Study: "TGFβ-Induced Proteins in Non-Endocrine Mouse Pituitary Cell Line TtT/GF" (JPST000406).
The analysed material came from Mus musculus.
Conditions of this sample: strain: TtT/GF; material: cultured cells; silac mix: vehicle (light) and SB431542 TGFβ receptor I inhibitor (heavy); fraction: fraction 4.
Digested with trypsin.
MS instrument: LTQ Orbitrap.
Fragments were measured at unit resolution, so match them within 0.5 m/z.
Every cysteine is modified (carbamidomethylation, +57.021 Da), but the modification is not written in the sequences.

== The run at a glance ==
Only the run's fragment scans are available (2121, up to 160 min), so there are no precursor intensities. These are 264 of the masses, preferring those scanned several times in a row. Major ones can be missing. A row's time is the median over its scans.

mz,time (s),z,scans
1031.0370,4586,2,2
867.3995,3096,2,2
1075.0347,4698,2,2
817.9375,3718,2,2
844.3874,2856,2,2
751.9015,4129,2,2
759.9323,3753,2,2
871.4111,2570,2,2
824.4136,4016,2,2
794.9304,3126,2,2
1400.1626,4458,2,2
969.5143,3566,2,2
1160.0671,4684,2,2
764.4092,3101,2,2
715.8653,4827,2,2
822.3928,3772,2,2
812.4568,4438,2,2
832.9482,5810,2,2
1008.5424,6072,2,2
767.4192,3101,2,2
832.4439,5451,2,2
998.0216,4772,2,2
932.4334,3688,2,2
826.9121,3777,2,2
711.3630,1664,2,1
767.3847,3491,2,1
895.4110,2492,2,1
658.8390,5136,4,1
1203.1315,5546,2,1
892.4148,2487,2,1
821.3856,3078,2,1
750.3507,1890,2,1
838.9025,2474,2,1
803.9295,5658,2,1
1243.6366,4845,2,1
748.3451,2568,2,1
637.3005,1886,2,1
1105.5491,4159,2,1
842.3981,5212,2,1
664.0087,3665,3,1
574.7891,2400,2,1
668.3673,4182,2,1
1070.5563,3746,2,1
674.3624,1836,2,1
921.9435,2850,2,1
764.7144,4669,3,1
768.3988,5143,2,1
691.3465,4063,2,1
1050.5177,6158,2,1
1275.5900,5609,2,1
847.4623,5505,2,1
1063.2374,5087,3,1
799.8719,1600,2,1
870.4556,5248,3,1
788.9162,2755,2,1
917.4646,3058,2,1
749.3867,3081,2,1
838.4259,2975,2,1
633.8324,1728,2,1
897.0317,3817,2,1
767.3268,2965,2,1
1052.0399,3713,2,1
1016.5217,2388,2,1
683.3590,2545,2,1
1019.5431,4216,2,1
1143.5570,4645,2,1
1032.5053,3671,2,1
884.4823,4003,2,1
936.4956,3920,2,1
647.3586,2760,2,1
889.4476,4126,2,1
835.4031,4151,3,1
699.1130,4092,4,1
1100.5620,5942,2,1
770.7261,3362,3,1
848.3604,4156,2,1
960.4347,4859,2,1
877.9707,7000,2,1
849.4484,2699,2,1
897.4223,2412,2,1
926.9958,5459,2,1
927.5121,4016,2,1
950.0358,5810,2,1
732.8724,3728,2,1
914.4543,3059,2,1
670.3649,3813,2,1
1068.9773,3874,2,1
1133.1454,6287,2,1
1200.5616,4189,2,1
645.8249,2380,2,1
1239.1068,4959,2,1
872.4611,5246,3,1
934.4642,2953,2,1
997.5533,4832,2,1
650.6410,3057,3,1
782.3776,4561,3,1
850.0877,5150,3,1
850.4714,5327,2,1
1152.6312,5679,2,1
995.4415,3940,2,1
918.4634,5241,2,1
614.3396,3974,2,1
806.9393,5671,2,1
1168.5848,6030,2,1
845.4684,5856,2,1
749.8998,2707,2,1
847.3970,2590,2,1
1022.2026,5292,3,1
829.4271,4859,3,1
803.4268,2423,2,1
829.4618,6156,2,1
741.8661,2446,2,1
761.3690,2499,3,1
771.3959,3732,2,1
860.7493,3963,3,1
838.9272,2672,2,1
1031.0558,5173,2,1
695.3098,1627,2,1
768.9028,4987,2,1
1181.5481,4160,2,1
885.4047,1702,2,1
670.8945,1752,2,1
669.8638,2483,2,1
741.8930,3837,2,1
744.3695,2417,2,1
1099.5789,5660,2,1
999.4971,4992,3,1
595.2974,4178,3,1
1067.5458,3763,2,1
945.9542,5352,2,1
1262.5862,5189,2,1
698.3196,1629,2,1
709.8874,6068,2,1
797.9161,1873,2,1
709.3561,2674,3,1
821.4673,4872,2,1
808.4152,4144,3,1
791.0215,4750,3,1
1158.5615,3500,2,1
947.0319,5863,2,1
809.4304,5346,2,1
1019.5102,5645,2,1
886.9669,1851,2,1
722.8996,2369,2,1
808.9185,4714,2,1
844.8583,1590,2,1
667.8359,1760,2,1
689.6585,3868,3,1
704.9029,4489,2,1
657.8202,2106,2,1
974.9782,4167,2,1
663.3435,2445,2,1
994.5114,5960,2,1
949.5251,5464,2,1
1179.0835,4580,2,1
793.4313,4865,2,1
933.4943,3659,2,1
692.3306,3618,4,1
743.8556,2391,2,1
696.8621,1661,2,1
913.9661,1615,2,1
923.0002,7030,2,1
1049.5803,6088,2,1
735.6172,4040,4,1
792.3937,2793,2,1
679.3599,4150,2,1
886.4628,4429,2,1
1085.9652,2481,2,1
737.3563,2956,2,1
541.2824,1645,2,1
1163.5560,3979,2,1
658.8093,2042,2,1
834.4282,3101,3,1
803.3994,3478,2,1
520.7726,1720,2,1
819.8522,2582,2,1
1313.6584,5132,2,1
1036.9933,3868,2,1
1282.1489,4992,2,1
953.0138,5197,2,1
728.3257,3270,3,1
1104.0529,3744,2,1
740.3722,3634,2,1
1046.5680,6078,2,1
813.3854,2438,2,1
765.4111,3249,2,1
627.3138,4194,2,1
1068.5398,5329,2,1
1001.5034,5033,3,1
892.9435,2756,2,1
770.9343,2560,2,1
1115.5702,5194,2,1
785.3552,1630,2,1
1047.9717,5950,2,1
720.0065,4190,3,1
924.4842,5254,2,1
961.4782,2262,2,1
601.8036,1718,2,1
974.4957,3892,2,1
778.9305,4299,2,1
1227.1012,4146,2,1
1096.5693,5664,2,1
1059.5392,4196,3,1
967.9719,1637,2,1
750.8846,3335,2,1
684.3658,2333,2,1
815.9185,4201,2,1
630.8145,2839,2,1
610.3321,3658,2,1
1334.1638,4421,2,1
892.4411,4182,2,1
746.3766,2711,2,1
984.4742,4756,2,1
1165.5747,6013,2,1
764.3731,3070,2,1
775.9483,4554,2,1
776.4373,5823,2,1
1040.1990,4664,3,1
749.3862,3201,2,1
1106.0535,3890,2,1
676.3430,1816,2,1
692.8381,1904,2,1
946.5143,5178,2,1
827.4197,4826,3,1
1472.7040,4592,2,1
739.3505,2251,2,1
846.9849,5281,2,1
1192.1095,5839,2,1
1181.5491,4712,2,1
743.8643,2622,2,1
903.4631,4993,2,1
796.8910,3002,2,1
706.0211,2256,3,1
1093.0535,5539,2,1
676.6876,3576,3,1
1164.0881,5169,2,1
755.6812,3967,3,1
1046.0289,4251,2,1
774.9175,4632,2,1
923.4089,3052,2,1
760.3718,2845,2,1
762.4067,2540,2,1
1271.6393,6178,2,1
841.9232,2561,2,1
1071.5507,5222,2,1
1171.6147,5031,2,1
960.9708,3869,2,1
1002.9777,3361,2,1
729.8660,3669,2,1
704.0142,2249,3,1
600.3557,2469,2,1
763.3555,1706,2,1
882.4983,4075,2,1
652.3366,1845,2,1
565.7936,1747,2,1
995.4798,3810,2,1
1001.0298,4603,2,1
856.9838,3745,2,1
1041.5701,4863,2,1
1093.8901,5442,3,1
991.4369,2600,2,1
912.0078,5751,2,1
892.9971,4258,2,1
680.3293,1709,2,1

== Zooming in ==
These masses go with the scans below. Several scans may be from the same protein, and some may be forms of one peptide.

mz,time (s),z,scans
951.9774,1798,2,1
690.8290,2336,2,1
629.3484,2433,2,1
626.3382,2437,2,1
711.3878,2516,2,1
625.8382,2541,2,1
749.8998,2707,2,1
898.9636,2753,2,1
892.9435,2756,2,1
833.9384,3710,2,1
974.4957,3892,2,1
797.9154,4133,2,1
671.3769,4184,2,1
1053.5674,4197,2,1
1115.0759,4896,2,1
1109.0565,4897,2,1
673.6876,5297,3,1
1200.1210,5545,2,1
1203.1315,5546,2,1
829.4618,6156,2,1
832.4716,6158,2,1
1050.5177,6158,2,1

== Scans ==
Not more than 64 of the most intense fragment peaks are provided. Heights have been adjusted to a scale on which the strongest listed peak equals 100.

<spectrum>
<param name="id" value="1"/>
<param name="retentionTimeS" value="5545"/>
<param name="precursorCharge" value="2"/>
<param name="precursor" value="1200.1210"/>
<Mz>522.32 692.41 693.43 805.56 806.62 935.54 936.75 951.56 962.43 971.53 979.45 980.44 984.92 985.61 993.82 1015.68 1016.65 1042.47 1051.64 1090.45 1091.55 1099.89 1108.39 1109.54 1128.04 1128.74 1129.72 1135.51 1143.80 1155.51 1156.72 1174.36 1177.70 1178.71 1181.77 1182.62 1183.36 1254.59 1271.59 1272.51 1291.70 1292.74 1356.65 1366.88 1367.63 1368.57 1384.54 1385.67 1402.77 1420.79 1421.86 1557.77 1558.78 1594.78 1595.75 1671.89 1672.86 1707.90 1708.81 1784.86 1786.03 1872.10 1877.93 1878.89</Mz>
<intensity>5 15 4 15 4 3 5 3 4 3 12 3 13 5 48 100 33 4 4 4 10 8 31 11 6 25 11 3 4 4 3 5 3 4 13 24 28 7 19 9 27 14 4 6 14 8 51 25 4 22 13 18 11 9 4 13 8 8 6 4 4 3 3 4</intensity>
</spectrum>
Suggested sequence: IANDNSLNHEYLPILGLAEFR
Est. probability: 0.99
Peak labels:
522.32 → y4
692.41 → y6
805.56 → y7
1015.68 → y9
1128.74 → y10
1291.70 → y11
1420.79 → y12
1557.77 → y13
1671.89 → y14
1784.86 → y15
1872.10 → y16
936.75 → y16(2+)
993.82 → y17(2+)
1143.80 → y20(2+)
979.45 → b9
1271.59 → b11
1384.54 → b12
1594.78 → b14
1707.90 → b15
1877.93 → b17
1402.77 → y12-H2O
962.43 → b9-NH3
1090.45 → b10-H2O
1091.55 → b10-NH3
1254.59 → b11-NH3
1367.63 → b12-NH3
951.56 → a9
1356.65 → a12
1108.39 → b10 or y19(2+)
693.43 → y6 M+1
806.62 → y7 M+1
980.44 → b9 M+1
1016.65 → y9 M+1
1129.72 → y10 M+1
1272.51 → b11 M+1
1292.74 → y11 M+1
1368.57 → b12-NH3 M+1
1385.67 → b12 M+1
1421.86 → y12 M+1
1558.78 → y13 M+1
1595.75 → b14 M+1
1672.86 → y14 M+1
1708.81 → b15 M+1
1786.03 → y15 M+1
1878.89 → b17 M+1

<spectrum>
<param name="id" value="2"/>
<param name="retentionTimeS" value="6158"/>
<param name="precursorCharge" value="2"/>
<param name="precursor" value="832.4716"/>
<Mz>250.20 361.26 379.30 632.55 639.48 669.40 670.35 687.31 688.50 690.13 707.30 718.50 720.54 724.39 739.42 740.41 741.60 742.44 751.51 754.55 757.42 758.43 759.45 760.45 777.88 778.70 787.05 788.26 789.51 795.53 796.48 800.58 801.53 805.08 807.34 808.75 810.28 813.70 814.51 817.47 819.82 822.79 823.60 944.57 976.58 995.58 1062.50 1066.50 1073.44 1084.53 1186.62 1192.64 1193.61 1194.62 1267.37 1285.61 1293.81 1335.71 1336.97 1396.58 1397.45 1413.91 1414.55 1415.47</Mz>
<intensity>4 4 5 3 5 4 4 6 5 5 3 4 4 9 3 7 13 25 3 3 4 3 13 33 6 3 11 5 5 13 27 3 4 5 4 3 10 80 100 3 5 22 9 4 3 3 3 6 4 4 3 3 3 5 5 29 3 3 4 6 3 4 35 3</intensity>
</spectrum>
Suggested sequence: GLTVVQAFQELVEPK(+6)
Est. probability: 0.99
Peak labels:
250.20 → y2
379.30 → y3
720.54 → y6
995.58 → y8
1066.50 → y9
1194.62 → y10
1293.81 → y11
669.40 → b7
944.57 → b9
1073.44 → b10
1186.62 → b11
1285.61 → b12
1414.55 → b13
361.26 → y3-H2O
1396.58 → b13-H2O
1397.45 → b13-H2O M+1
1415.47 → b13 M+1

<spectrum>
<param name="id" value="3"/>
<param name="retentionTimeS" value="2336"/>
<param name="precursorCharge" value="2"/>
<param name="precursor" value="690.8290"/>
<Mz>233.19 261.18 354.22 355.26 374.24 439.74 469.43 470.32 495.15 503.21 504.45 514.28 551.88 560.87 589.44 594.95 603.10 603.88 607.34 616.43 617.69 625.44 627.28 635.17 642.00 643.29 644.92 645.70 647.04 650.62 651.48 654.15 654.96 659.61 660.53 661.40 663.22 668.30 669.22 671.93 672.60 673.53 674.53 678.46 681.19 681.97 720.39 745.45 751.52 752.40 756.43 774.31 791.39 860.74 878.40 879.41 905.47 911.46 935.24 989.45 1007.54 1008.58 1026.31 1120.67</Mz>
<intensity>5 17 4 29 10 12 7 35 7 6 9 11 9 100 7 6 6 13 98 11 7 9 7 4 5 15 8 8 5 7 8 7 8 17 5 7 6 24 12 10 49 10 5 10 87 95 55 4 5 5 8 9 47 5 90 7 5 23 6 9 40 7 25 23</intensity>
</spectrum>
Suggested sequence: MELESALHDSSR(+6)
Est. probability: 0.99
Peak labels:
355.26 → y3
470.32 → y4
607.34 → y5
720.39 → y6
791.39 → y7
878.40 → y8
439.74 → y8(2+)
1007.54 → y9
504.45 → y9(2+)
1120.67 → y10
560.87 → y10(2+)
625.44 → y11(2+)
261.18 → b2
374.24 → b3
503.21 → b4
661.40 → b6
911.46 → b8
989.45 → y9-H2O
551.88 → y10-H2O(2+)
616.43 → y11-H2O(2+)
643.29 → b6-H2O
756.43 → b7-H2O
233.19 → a2
681.97 → parent-H2O(2+)
879.41 → y8 M+1

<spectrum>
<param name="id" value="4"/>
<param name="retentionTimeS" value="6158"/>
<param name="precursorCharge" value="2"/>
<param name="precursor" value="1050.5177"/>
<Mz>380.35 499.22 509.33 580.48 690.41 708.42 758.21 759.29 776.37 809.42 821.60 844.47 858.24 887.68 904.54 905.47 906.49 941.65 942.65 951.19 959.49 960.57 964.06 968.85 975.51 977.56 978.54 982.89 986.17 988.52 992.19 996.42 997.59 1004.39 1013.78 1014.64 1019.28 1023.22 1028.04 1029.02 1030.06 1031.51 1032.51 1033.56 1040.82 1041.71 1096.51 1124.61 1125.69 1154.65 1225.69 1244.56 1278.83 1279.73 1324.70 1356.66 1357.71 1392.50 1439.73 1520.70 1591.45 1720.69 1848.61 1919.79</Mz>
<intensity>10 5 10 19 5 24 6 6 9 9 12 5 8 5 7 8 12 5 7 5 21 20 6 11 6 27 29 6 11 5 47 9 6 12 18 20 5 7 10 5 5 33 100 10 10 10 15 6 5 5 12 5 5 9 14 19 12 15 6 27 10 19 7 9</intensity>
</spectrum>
Suggested sequence: NTVMCAVVEQFLQAEQAR(+6)
Est. probability: 0.99
Peak labels:
380.35 → y3
509.33 → y4
580.48 → y5
708.42 → y6
821.60 → y7
1096.51 → y9
1225.69 → y10
1324.70 → y11
776.37 → b7
1004.39 → b9
1279.73 → b11
1392.50 → b12
1520.70 → b13
1720.69 → b15
1919.79 → b17
690.41 → y6-H2O
758.21 → b7-H2O
759.29 → b7-NH3
858.24 → b8-NH3
1041.71 → parent-H2O(2+)

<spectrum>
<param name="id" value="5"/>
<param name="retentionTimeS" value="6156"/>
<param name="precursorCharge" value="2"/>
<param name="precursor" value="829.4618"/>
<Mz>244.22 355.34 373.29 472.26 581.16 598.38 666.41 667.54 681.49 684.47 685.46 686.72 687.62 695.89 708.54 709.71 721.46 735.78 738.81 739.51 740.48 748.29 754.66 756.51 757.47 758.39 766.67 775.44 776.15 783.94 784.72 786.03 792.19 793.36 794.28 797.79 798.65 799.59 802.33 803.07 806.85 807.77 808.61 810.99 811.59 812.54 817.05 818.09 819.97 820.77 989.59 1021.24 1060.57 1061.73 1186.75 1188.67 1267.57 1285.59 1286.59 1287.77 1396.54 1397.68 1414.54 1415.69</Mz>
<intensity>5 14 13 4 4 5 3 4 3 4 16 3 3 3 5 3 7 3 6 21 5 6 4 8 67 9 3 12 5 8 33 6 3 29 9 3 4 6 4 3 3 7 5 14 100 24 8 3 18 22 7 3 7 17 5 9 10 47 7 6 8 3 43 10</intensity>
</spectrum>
Relative to scan 2, this peptide measures about 6.02 Da lighter. The peaks in common include scan 2's b11, b12 and b13. Moved by the same mass: scan 2's y3 to 373.29, y8 to 989.59, y9 to 1060.57, y10 to 1188.67.
Suggested sequence: GLTVVQAFQELVEPK
Est. probability: 0.99
Peak labels:
373.29 → y3
472.26 → y4
989.59 → y8
1060.57 → y9
1188.67 → y10
598.38 → b6
1186.75 → b11
1285.59 → b12
1414.54 → b13
581.16 → b6-NH3
1267.57 → b12-H2O
1396.54 → b13-H2O
820.77 → parent-H2O(2+)
1286.59 → b12 M+1
1415.69 → b13 M+1

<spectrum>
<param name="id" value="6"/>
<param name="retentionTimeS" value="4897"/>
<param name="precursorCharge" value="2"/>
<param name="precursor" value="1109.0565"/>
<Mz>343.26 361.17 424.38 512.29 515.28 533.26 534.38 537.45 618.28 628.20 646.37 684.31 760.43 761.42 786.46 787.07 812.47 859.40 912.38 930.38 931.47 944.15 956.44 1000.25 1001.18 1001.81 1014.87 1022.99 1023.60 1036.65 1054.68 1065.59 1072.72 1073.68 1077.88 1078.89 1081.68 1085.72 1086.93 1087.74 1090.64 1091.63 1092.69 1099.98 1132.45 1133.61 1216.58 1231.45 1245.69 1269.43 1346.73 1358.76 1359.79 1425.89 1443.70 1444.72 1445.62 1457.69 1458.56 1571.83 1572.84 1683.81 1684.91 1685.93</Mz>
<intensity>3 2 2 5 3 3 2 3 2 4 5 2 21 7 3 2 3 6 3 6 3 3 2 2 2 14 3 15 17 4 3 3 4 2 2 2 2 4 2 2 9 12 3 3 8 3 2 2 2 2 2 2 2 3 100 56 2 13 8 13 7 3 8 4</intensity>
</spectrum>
Suggested sequence: GDCTVLKPTLMAAVPEIMDR
Est. probability: 0.99
Peak labels:
760.43 → y6
859.40 → y7
930.38 → y8
1001.81 → y9
1132.45 → y10
1245.69 → y11
1443.70 → y13
1571.83 → y14
786.46 → y14(2+)
1684.91 → y15
1022.99 → y18(2+)
533.26 → b5
1085.72 → b10
1216.58 → b11
1358.76 → b13
1457.69 → b14
1683.81 → b16
912.38 → y8-H2O
515.28 → b5-H2O
628.20 → b6-H2O
761.42 → y6 M+1
931.47 → y8 M+1
1133.61 → y10 M+1
1359.79 → b13 M+1
1444.72 → y13 M+1
1458.56 → b14 M+1
1572.84 → y14 M+1
1685.93 → y15 M+1

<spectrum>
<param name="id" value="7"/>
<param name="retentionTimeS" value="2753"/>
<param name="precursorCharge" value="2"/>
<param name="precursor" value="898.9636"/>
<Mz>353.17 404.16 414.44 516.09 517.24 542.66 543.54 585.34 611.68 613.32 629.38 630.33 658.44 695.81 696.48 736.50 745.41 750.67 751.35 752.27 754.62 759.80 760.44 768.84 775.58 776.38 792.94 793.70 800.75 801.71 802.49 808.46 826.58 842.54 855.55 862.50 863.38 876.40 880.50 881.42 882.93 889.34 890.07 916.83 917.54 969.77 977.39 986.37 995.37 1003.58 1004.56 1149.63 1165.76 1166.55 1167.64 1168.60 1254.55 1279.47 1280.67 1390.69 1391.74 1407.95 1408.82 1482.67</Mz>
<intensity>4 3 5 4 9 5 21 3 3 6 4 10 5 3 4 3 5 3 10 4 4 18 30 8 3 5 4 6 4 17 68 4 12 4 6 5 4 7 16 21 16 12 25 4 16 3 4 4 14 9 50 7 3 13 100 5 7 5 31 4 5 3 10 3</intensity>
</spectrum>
Suggested sequence: LFQQIYSDGSDEVK(+6)R(+6)
Est. probability: 0.99
Peak labels:
414.44 → y3
543.54 → y4
658.44 → y5
745.41 → y6
802.49 → y7
917.54 → y8
1004.56 → y9
1167.64 → y10
1280.67 → y11
1408.82 → y12
842.54 → y14(2+)
517.24 → b4
630.33 → b5
880.50 → b7
1254.55 → b11
1482.67 → b13
1149.63 → y10-H2O
1390.69 → y12-H2O
1391.74 → y12-NH3
613.32 → b5-NH3
775.58 → b6-H2O
776.38 → b6-NH3
862.50 → b7-H2O
890.07 → parent-H2O(2+)
1168.60 → y10 M+1

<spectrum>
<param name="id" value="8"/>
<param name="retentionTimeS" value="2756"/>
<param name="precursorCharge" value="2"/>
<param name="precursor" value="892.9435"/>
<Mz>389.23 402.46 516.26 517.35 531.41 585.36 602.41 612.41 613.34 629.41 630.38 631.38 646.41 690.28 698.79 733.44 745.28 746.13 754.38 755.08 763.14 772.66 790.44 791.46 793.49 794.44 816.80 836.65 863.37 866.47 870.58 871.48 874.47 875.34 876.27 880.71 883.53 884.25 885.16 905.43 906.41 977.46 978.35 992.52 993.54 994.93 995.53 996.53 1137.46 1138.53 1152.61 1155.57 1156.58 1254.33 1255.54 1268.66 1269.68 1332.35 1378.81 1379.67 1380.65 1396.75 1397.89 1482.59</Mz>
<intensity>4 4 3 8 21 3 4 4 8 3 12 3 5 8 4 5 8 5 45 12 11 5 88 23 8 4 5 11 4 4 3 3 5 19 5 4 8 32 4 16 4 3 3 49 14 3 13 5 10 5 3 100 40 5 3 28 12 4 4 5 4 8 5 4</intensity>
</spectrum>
Against scan 7, this peptide measures about 12.04 Da lighter. The peaks in common include scan 7's b4, b5 and b13. Moved by the same mass: scan 7's y3 to 402.46, y4 to 531.41, y5 to 646.41, y6 to 733.44, y7 to 790.44.
Suggested sequence: LFQQIYSDGSDEVKR
Est. probability: 0.99
Peak labels:
402.46 → y3
531.41 → y4
646.41 → y5
733.44 → y6
790.44 → y7
905.43 → y8
992.52 → y9
1155.57 → y10
1268.66 → y11
1396.75 → y12
763.14 → y13(2+)
836.65 → y14(2+)
389.23 → b3
517.35 → b4
630.38 → b5
793.49 → b6
995.53 → b8
1482.59 → b13
629.41 → y5-NH3
1379.67 → y12-NH3
612.41 → b5-H2O
613.34 → b5-NH3
977.46 → b8-H2O
602.41 → a5
884.25 → parent-H2O(2+)
631.38 → b5 M+1
791.46 → y7 M+1
794.44 → b6 M+1
906.41 → y8 M+1
993.54 → y9 M+1
996.53 → b8 M+1
1156.58 → y10 M+1
1269.68 → y11 M+1
1380.65 → y12-NH3 M+1
1397.89 → y12 M+1

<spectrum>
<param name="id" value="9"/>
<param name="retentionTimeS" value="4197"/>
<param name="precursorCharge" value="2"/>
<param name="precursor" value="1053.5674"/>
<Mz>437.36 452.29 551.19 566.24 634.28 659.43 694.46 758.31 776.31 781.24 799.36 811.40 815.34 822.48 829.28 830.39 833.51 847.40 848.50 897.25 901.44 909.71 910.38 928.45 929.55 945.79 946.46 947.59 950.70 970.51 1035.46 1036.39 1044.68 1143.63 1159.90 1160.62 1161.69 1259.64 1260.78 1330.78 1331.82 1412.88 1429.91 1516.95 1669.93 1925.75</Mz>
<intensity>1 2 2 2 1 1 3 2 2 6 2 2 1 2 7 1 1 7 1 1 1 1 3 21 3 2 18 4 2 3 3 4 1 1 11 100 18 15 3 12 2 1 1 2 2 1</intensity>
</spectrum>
Suggested sequence: LVTFESVAVPLQQGAEQQR(+6)
Est. probability: 0.99
Peak labels:
437.36 → y3
694.46 → y6
822.48 → y7
950.70 → y8
1160.62 → y10
1259.64 → y11
1330.78 → y12
776.31 → b7
847.40 → b8
946.46 → b9
1669.93 → b16
758.31 → b7-H2O
829.28 → b8-H2O
928.45 → b9-H2O
830.39 → b8-H2O M+1
848.50 → b8 M+1
929.55 → b9-H2O M+1
1161.69 → y10 M+1
1260.78 → y11 M+1
1331.82 → y12 M+1

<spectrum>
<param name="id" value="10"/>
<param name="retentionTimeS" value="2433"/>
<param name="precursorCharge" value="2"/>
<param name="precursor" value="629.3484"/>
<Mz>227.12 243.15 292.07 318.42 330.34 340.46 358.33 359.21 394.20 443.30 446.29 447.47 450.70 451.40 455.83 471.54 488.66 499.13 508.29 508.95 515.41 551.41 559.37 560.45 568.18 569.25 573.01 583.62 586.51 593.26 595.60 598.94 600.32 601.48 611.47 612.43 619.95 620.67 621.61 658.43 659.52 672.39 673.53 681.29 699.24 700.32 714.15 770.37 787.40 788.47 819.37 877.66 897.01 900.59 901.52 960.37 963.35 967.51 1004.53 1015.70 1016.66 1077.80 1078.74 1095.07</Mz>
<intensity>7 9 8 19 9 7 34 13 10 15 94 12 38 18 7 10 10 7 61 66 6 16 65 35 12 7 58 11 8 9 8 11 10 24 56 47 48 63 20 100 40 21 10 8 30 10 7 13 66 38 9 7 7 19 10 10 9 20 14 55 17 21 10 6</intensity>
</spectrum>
Suggested sequence: LEDLEVIQHR(+6)
Est. probability: 0.99
Peak labels:
318.42 → y2
446.29 → y3
559.37 → y4
658.43 → y5
787.40 → y6
394.20 → y6(2+)
900.59 → y7
450.70 → y7(2+)
1015.70 → y8
508.29 → y8(2+)
573.01 → y9(2+)
243.15 → b2
358.33 → b3
600.32 → b5
699.24 → b6
770.37 → y6-NH3
681.29 → b6-H2O
443.30 → a4
620.67 → parent-H2O(2+)
447.47 → y3 M+1
659.52 → y5 M+1
700.32 → b6 M+1
788.47 → y6 M+1
901.52 → y7 M+1
1016.66 → y8 M+1

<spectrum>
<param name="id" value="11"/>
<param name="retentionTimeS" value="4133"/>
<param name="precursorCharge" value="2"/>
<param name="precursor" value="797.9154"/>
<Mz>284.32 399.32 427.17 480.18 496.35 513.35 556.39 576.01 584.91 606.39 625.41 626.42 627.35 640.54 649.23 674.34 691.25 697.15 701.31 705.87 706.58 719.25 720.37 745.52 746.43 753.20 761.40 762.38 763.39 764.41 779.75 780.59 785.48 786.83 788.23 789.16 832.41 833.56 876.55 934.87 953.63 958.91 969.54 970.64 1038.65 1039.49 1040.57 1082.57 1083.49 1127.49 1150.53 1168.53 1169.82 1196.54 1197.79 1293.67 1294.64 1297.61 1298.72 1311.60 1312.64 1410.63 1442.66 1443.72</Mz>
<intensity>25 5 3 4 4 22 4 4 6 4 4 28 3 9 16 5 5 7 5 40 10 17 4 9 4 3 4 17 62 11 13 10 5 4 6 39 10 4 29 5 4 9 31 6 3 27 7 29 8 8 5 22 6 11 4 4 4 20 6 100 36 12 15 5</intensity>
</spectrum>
Suggested sequence: AIIEEYLHLNDMK(+6)
Est. probability: 0.99
Peak labels:
284.32 → y2
513.35 → y4
626.42 → y5
763.39 → y6
876.55 → y7
1039.49 → y8
1168.53 → y9
584.91 → y9(2+)
1297.61 → y10
649.23 → y10(2+)
1410.63 → y11
705.87 → y11(2+)
762.38 → y12(2+)
427.17 → b4
556.39 → b5
719.25 → b6
832.41 → b7
969.54 → b8
1082.57 → b9
1196.54 → b10
1311.60 → b11
1442.66 → b12
1150.53 → y9-H2O
701.31 → b6-H2O
1293.67 → b11-H2O
1294.64 → b11-NH3
691.25 → a6
789.16 → parent-H2O(2+)
627.35 → y5 M+1
720.37 → b6 M+1
764.41 → y6 M+1
833.56 → b7 M+1
970.64 → b8 M+1
1040.57 → y8 M+1
1083.49 → b9 M+1
1298.72 → y10 M+1
1312.64 → b11 M+1
1443.72 → b12 M+1

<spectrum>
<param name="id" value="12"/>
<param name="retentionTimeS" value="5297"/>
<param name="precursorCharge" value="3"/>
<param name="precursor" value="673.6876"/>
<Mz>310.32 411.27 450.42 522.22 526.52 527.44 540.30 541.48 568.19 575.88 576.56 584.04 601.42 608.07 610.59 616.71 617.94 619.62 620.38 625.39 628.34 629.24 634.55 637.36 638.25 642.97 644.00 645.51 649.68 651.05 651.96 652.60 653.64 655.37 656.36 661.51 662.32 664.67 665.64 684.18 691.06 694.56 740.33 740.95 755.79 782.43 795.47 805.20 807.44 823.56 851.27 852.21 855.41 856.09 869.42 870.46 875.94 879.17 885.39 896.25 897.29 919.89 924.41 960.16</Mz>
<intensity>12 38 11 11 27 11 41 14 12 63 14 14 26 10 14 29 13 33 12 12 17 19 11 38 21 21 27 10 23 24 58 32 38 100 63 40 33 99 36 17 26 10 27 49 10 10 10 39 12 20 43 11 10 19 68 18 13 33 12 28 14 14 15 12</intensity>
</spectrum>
Suggested sequence: FSHPEIVQLVSELETER(+6)
Est. probability: 0.99
Peak labels:
310.32 → y2
411.27 → y3
540.30 → y4
782.43 → y6
869.42 → y7
526.52 → b9(2+)
575.88 → b10(2+)
619.62 → b11(2+)
684.18 → b12(2+)
740.33 → b13(2+)
805.20 → b14(2+)
855.41 → b15(2+)
870.46 → y7 M+1

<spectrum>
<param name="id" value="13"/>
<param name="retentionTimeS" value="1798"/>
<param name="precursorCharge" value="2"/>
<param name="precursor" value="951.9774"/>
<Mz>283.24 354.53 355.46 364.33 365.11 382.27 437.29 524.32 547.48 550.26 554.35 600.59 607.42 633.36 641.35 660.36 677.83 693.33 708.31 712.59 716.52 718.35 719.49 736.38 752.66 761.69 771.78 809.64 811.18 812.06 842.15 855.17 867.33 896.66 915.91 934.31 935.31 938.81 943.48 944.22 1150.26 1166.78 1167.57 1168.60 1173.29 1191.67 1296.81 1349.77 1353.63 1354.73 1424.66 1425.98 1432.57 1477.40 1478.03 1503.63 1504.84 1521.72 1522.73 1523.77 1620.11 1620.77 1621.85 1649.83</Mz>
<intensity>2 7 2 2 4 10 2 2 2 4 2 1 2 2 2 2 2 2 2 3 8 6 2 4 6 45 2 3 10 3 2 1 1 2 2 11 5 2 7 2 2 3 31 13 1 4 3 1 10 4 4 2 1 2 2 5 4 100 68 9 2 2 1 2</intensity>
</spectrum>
Suggested sequence: GPQVPAGEPTQEASGATATK(+6)
Est. probability: 0.99
Peak labels:
554.35 → y6
641.35 → y7
1167.57 → y12
1353.63 → y14
1424.66 → y15
1521.72 → y16
761.69 → y16(2+)
1620.77 → y17
811.18 → y17(2+)
382.27 → b4
550.26 → b6
736.38 → b8
934.31 → b10
1191.67 → b12
1649.83 → b18
1503.63 → y16-H2O
365.11 → b4-NH3
718.35 → b8-H2O
719.49 → b8-H2O M+1
935.31 → b10 M+1
1168.60 → y12 M+1
1354.73 → y14 M+1
1522.73 → y16 M+1
1621.85 → y17 M+1

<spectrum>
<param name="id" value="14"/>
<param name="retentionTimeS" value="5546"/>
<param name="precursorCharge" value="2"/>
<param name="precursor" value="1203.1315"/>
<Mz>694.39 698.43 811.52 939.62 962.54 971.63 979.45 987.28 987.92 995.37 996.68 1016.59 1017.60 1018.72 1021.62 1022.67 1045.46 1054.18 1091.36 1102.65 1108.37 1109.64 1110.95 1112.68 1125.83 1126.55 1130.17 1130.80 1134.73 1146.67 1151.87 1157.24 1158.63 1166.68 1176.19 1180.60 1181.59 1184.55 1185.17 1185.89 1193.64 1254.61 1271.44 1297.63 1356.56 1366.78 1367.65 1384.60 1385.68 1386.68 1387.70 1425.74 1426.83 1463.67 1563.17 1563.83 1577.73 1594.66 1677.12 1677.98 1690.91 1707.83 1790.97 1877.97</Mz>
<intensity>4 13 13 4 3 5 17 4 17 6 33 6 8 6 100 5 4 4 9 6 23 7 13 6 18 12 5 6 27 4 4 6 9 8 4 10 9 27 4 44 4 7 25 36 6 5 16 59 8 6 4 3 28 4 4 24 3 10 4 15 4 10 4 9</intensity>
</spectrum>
Compared with scan 1, this peptide measures about 6.02 Da heavier. The peaks in common include scan 1's b9, b11, b12, b14 and b15. Shifted by that mass: scan 1's y6 to 698.43, y7 to 811.52, y9 to 1021.62, y10 to 1134.73, y11 to 1297.63.
Suggested sequence: IANDNSLNHEYLPILGLAEFR(+6)
Est. probability: 0.99
Peak labels:
698.43 → y6
811.52 → y7
1021.62 → y9
1134.73 → y10
1297.63 → y11
1426.83 → y12
1563.83 → y13
1677.98 → y14
1790.97 → y15
996.68 → y17(2+)
1054.18 → y18(2+)
1110.95 → y19(2+)
1146.67 → y20(2+)
979.45 → b9
1108.37 → b10
1271.44 → b11
1384.60 → b12
1594.66 → b14
1707.83 → b15
962.54 → b9-NH3
1091.36 → b10-NH3
1254.61 → b11-NH3
1367.65 → b12-NH3
1463.67 → b13-H2O
1577.73 → b14-NH3
1690.91 → b15-NH3
1356.56 → a12
1877.97 → y16 or b17
1022.67 → y9 M+1
1385.68 → b12 M+1

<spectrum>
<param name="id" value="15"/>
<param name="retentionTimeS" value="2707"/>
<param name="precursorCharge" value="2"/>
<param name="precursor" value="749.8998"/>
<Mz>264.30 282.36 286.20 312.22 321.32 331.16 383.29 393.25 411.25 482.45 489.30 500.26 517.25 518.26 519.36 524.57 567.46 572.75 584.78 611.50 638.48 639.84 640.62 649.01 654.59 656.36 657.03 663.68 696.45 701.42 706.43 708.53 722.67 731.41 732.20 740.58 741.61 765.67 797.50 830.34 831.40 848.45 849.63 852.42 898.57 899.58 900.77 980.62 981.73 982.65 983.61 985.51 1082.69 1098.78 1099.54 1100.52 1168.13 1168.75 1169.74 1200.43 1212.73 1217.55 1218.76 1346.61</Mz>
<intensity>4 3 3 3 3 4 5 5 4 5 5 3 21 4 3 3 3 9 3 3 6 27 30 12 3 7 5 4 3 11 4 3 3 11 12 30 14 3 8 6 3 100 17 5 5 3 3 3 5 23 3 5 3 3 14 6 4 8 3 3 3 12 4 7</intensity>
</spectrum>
Suggested sequence: SDQWK(+6)PLNLEEK(+6)
Est. probability: 0.99
Peak labels:
282.36 → y2
411.25 → y3
638.48 → y5
848.45 → y7
982.65 → y8
1168.75 → y9
649.01 → y10(2+)
706.43 → y11(2+)
331.16 → b3
517.25 → b4
1217.55 → b10
1346.61 → b11
264.30 → y2-H2O
393.25 → y3-H2O
639.84 → y10-H2O(2+)
500.26 → b4-NH3
731.41 → b6-NH3
489.30 → a4
740.58 → parent-H2O(2+)
518.26 → b4 M+1
849.63 → y7 M+1
983.61 → y8 M+1
1169.74 → y9 M+1

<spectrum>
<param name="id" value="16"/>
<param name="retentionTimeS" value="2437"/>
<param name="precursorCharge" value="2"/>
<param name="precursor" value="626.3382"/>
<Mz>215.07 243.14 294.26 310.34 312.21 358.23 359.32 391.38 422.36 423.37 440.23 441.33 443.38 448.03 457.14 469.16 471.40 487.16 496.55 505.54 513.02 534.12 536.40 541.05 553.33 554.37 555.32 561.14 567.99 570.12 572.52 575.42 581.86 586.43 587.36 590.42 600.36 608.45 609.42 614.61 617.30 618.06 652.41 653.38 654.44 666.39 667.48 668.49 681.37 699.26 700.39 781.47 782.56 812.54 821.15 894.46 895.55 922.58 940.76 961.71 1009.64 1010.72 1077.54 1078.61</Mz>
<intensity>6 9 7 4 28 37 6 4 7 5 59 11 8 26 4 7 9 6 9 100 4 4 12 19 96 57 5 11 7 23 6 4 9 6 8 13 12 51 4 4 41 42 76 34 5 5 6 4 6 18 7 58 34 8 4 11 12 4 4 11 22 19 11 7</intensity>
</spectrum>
Relative to scan 10, this peptide measures about 6.02 Da lighter. Recurring here: scan 10's b2, b3, b5 and b6. Moved by the same mass: scan 10's y2 to 312.21, y3 to 440.23, y4 to 553.33, y5 to 652.41, y6 to 781.47.
Suggested sequence: LEDLEVIQHR
Est. probability: 0.99
Peak labels:
312.21 → y2
440.23 → y3
553.33 → y4
652.41 → y5
781.47 → y6
391.38 → y6(2+)
894.46 → y7
448.03 → y7(2+)
1009.64 → y8
505.54 → y8(2+)
570.12 → y9(2+)
243.14 → b2
358.23 → b3
471.40 → b4
600.36 → b5
699.26 → b6
812.54 → b7
1077.54 → b9
294.26 → y2-H2O
536.40 → y4-NH3
681.37 → b6-H2O
922.58 → b8-H2O
215.07 → a2
443.38 → a4
617.30 → parent-H2O(2+)
359.32 → b3 M+1
441.33 → y3 M+1
653.38 → y5 M+1
700.39 → b6 M+1
782.56 → y6 M+1
1078.61 → b9 M+1

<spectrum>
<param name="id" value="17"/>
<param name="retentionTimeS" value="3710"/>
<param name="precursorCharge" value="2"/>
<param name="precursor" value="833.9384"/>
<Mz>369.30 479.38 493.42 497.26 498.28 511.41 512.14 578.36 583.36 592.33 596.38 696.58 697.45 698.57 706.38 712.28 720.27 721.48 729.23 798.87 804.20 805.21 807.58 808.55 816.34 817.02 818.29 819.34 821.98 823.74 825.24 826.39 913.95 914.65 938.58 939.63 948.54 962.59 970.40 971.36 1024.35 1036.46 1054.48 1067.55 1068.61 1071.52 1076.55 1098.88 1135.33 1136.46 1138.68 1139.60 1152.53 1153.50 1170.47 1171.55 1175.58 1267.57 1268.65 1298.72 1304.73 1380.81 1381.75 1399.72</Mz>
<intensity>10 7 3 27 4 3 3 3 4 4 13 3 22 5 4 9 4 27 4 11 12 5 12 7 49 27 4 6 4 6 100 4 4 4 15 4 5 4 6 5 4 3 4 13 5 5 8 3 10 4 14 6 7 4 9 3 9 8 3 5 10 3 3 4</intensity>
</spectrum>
Suggested sequence: QSALEAELQTVQTSR(+6)
Est. probability: 0.99
Peak labels:
369.30 → y3
497.26 → y4
596.38 → y5
697.45 → y6
938.58 → y8
1067.55 → y9
1138.68 → y10
1267.57 → y11
1380.81 → y12
729.23 → b7
970.40 → b9
1071.52 → b10
1170.47 → b11
1298.72 → b12
1399.72 → b13
479.38 → y4-H2O
578.36 → y5-H2O
807.58 → y7-H2O
511.41 → b5-H2O
512.14 → b5-NH3
583.36 → b6-NH3
712.28 → b7-NH3
1054.48 → b10-NH3
1152.53 → b11-H2O
825.24 → parent-H2O(2+)
498.28 → y4 M+1
698.57 → y6 M+1
939.63 → y8 M+1
1068.61 → y9 M+1
1139.60 → y10 M+1
1171.55 → b11 M+1
1268.65 → y11 M+1

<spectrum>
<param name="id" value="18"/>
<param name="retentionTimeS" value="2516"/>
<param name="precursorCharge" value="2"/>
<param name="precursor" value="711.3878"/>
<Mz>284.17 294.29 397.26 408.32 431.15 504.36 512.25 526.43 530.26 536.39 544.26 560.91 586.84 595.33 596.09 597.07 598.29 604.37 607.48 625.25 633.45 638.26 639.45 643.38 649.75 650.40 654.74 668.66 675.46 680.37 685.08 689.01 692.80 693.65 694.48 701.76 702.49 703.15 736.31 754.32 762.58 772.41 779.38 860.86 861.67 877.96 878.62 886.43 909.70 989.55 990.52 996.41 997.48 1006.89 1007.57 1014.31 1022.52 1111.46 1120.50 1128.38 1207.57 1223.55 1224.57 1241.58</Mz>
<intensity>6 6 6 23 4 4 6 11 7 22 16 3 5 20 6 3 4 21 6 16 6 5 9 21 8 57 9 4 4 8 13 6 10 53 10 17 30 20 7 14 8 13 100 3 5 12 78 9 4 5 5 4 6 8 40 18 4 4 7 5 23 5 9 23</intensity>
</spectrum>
Suggested sequence: ITSLEVENQNLR(+6)
Est. probability: 0.99
Peak labels:
294.29 → y2
408.32 → y3
536.39 → y4
650.40 → y5
779.38 → y6
878.62 → y7
1007.57 → y8
504.36 → y8(2+)
560.91 → y9(2+)
1207.57 → y10
604.37 → y10(2+)
544.26 → b5
643.38 → b6
772.41 → b7
886.43 → b8
1241.58 → b11
989.55 → y8-H2O
990.52 → y8-NH3
595.33 → y10-H2O(2+)
284.17 → b3-H2O
397.26 → b4-H2O
526.43 → b5-H2O
754.32 → b7-H2O
997.48 → b9-NH3
1111.46 → b10-NH3
1223.55 → b11-H2O
1224.57 → b11-NH3
702.49 → parent-H2O(2+)

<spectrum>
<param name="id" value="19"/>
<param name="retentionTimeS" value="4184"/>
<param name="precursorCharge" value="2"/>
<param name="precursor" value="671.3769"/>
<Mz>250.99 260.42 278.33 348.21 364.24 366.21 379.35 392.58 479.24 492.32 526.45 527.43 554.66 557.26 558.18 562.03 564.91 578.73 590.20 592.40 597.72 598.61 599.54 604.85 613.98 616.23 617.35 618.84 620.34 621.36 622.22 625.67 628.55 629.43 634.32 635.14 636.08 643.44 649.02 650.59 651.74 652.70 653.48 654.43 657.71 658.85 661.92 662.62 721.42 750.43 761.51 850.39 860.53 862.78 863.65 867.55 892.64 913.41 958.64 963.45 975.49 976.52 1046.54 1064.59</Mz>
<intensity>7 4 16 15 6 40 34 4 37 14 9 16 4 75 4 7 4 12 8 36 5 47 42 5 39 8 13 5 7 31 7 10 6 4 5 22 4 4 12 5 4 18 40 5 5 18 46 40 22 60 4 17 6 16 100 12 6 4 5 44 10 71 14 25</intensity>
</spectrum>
Suggested sequence: DLHLLEEITPR(+6)
Est. probability: 0.99
Peak labels:
278.33 → y2
379.35 → y3
492.32 → y4
621.36 → y5
750.43 → y6
863.65 → y7
976.52 → y8
557.26 → y9(2+)
613.98 → y10(2+)
366.21 → b3
479.24 → b4
592.40 → b5
721.42 → b6
850.39 → b7
963.45 → b8
1064.59 → b9
958.64 → y8-H2O
348.21 → b3-H2O
1046.54 → b9-H2O
661.92 → parent-H2O(2+)
622.22 → y5 M+1

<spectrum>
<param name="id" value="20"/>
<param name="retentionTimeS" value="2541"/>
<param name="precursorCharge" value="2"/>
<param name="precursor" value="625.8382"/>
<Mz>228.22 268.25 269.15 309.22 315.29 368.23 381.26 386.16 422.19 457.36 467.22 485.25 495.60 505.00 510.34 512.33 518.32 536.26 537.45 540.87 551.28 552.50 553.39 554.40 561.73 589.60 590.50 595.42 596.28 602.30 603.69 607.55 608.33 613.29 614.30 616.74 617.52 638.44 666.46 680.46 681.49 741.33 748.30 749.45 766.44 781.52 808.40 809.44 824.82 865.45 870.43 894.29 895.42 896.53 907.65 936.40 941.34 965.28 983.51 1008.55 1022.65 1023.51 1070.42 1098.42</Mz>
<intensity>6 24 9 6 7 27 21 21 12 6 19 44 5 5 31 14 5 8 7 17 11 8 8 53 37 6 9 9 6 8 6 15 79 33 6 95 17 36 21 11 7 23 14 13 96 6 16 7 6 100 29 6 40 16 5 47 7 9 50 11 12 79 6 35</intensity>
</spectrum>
Suggested sequence: GAVSAVQQELDK(+6)
Est. probability: 0.99
Peak labels:
268.25 → y2
381.26 → y3
510.34 → y4
638.44 → y5
766.44 → y6
865.45 → y7
936.40 → y8
1023.51 → y9
512.33 → y9(2+)
561.73 → y10(2+)
228.22 → b3
315.29 → b4
386.16 → b5
485.25 → b6
613.29 → b7
741.33 → b8
870.43 → b9
983.51 → b10
1098.42 → b11
748.30 → y6-H2O
368.23 → b5-H2O
467.22 → b6-H2O
616.74 → parent-H2O(2+)
614.30 → b7 M+1

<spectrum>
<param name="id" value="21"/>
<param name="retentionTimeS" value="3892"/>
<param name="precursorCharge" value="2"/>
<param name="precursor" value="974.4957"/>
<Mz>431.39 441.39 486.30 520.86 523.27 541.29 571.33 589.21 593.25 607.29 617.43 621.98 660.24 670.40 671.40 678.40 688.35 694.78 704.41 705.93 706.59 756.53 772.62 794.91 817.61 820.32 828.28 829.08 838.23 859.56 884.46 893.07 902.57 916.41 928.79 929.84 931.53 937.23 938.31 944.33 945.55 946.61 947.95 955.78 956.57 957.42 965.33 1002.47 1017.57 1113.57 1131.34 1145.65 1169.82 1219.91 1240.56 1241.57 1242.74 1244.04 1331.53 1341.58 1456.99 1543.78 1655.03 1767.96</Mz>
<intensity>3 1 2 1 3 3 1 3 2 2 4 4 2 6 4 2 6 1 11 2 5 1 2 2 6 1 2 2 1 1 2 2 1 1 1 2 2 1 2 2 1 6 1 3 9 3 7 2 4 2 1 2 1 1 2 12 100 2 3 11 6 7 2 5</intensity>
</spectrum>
Suggested sequence: GFSLSDVPQAEISGEHLR(+6)
Est. probability: 0.99
Peak labels:
431.39 → y3
617.43 → y5
704.41 → y6
817.61 → y7
946.61 → y8
1017.57 → y9
1242.74 → y11
621.98 → y11(2+)
1341.58 → y12
1456.99 → y13
1543.78 → y14
706.59 → b7
1331.53 → b13
1767.96 → b17
589.21 → b6-H2O
688.35 → b7-H2O
678.40 → a7

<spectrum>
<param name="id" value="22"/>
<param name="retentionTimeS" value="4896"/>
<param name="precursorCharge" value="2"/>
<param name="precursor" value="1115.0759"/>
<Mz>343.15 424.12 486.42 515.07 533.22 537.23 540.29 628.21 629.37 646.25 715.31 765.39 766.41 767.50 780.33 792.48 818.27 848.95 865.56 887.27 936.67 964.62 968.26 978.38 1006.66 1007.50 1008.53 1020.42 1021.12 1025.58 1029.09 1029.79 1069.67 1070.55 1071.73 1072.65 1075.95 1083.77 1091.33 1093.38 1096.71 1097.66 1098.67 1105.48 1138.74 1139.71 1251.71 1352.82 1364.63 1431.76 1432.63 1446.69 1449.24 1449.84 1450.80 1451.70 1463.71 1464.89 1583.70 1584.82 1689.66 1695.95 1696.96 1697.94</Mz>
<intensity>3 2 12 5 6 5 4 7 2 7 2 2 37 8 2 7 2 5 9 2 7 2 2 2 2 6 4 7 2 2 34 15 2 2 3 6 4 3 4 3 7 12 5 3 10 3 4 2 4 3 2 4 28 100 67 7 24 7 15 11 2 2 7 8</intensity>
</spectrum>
Against scan 6, this peptide measures about 12.04 Da heavier. Recurring here: scan 6's b5. Shifted by that mass, divided by the ion's charge: that scan's y14 to 1583.70, y14(2+) to 792.48, y15 to 1696.96, y18(2+) to 1029.09.
Suggested sequence: GDCTVLK(+6)PTLMAAVPEIMDR(+6)
Est. probability: 0.99
Peak labels:
540.29 → y4
766.41 → y6
865.56 → y7
936.67 → y8
1007.50 → y9
1138.74 → y10
1251.71 → y11
1352.82 → y12
1449.84 → y13
1583.70 → y14
792.48 → y14(2+)
1696.96 → y15
848.95 → y15(2+)
1029.09 → y18(2+)
533.22 → b5
646.25 → b6
780.33 → b7
978.38 → b9
1364.63 → b13
1463.71 → b14
1431.76 → y13-H2O
515.07 → b5-H2O
628.21 → b6-H2O
1446.69 → b14-NH3
629.37 → b6-H2O M+1
767.50 → y6 M+1
1008.53 → y9 M+1
1139.71 → y10 M+1
1432.63 → y13-H2O M+1
1450.80 → y13 M+1
1464.89 → b14 M+1
1584.82 → y14 M+1
1697.94 → y15 M+1

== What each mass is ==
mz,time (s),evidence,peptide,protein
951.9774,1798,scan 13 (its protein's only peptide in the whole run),GPQVPAGEPTQEASGATATK(+6),Abcd1 (rests on one peptide)
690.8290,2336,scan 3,MELESALHDSSR(+6),Gpc1
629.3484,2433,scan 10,LEDLEVIQHR(+6),Sptbn1
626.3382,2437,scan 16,LEDLEVIQHR,Sptbn1
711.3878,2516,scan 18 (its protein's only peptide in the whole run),ITSLEVENQNLR(+6),Eef1d (rests on one peptide)
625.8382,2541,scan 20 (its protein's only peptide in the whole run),GAVSAVQQELDK(+6),Metap2 (rests on one peptide)
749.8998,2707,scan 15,SDQWK(+6)PLNLEEK(+6),Eif4g1
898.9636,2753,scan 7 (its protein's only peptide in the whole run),LFQQIYSDGSDEVK(+6)R(+6),Sugt1 (rests on one peptide)
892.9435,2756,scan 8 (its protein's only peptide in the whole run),LFQQIYSDGSDEVKR,Sugt1 (rests on one peptide)
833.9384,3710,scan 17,QSALEAELQTVQTSR(+6),Utrn
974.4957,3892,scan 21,GFSLSDVPQAEISGEHLR(+6),Gpc1
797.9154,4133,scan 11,AIIEEYLHLNDMK(+6),Eif4g1
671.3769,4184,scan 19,DLHLLEEITPR(+6),Utrn
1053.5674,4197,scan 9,LVTFESVAVPLQQGAEQQR(+6),Sec31a
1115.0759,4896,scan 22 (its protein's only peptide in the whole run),GDCTVLK(+6)PTLMAAVPEIMDR(+6),Acsl4 (rests on one peptide)
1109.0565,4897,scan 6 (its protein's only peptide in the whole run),GDCTVLKPTLMAAVPEIMDR,Acsl4 (rests on one peptide)
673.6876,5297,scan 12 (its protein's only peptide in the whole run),FSHPEIVQLVSELETER(+6),Hddc2 (rests on one peptide)
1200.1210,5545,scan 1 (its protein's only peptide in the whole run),IANDNSLNHEYLPILGLAEFR,Got1 (rests on one peptide)
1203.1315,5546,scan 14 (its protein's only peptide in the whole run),IANDNSLNHEYLPILGLAEFR(+6),Got1 (rests on one peptide)
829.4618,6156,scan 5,GLTVVQAFQELVEPK,Fdps
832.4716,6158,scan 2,GLTVVQAFQELVEPK(+6),Fdps
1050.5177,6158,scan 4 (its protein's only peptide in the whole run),NTVMCAVVEQFLQAEQAR(+6),Trim25 (rests on one peptide)

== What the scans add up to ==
- Scans 3 and 21: 2 peptides of Glypican-1 (Gpc1, Q9QZF2). These scans cover residues 43-60 and 83-94 of its 557 residues.
- Scans 11 and 15: 2 peptides of Eukaryotic translation initiation factor 4 gamma 1 (Eif4g1, Q6NZJ6). These scans cover residues 602-613 and 1248-1260 of its 1600 residues.
- Scans 17 and 19: 2 peptides of Utrophin (Utrn, E9Q6R7). These scans cover residues 1007-1017 and 2433-2447 of its 3430 residues.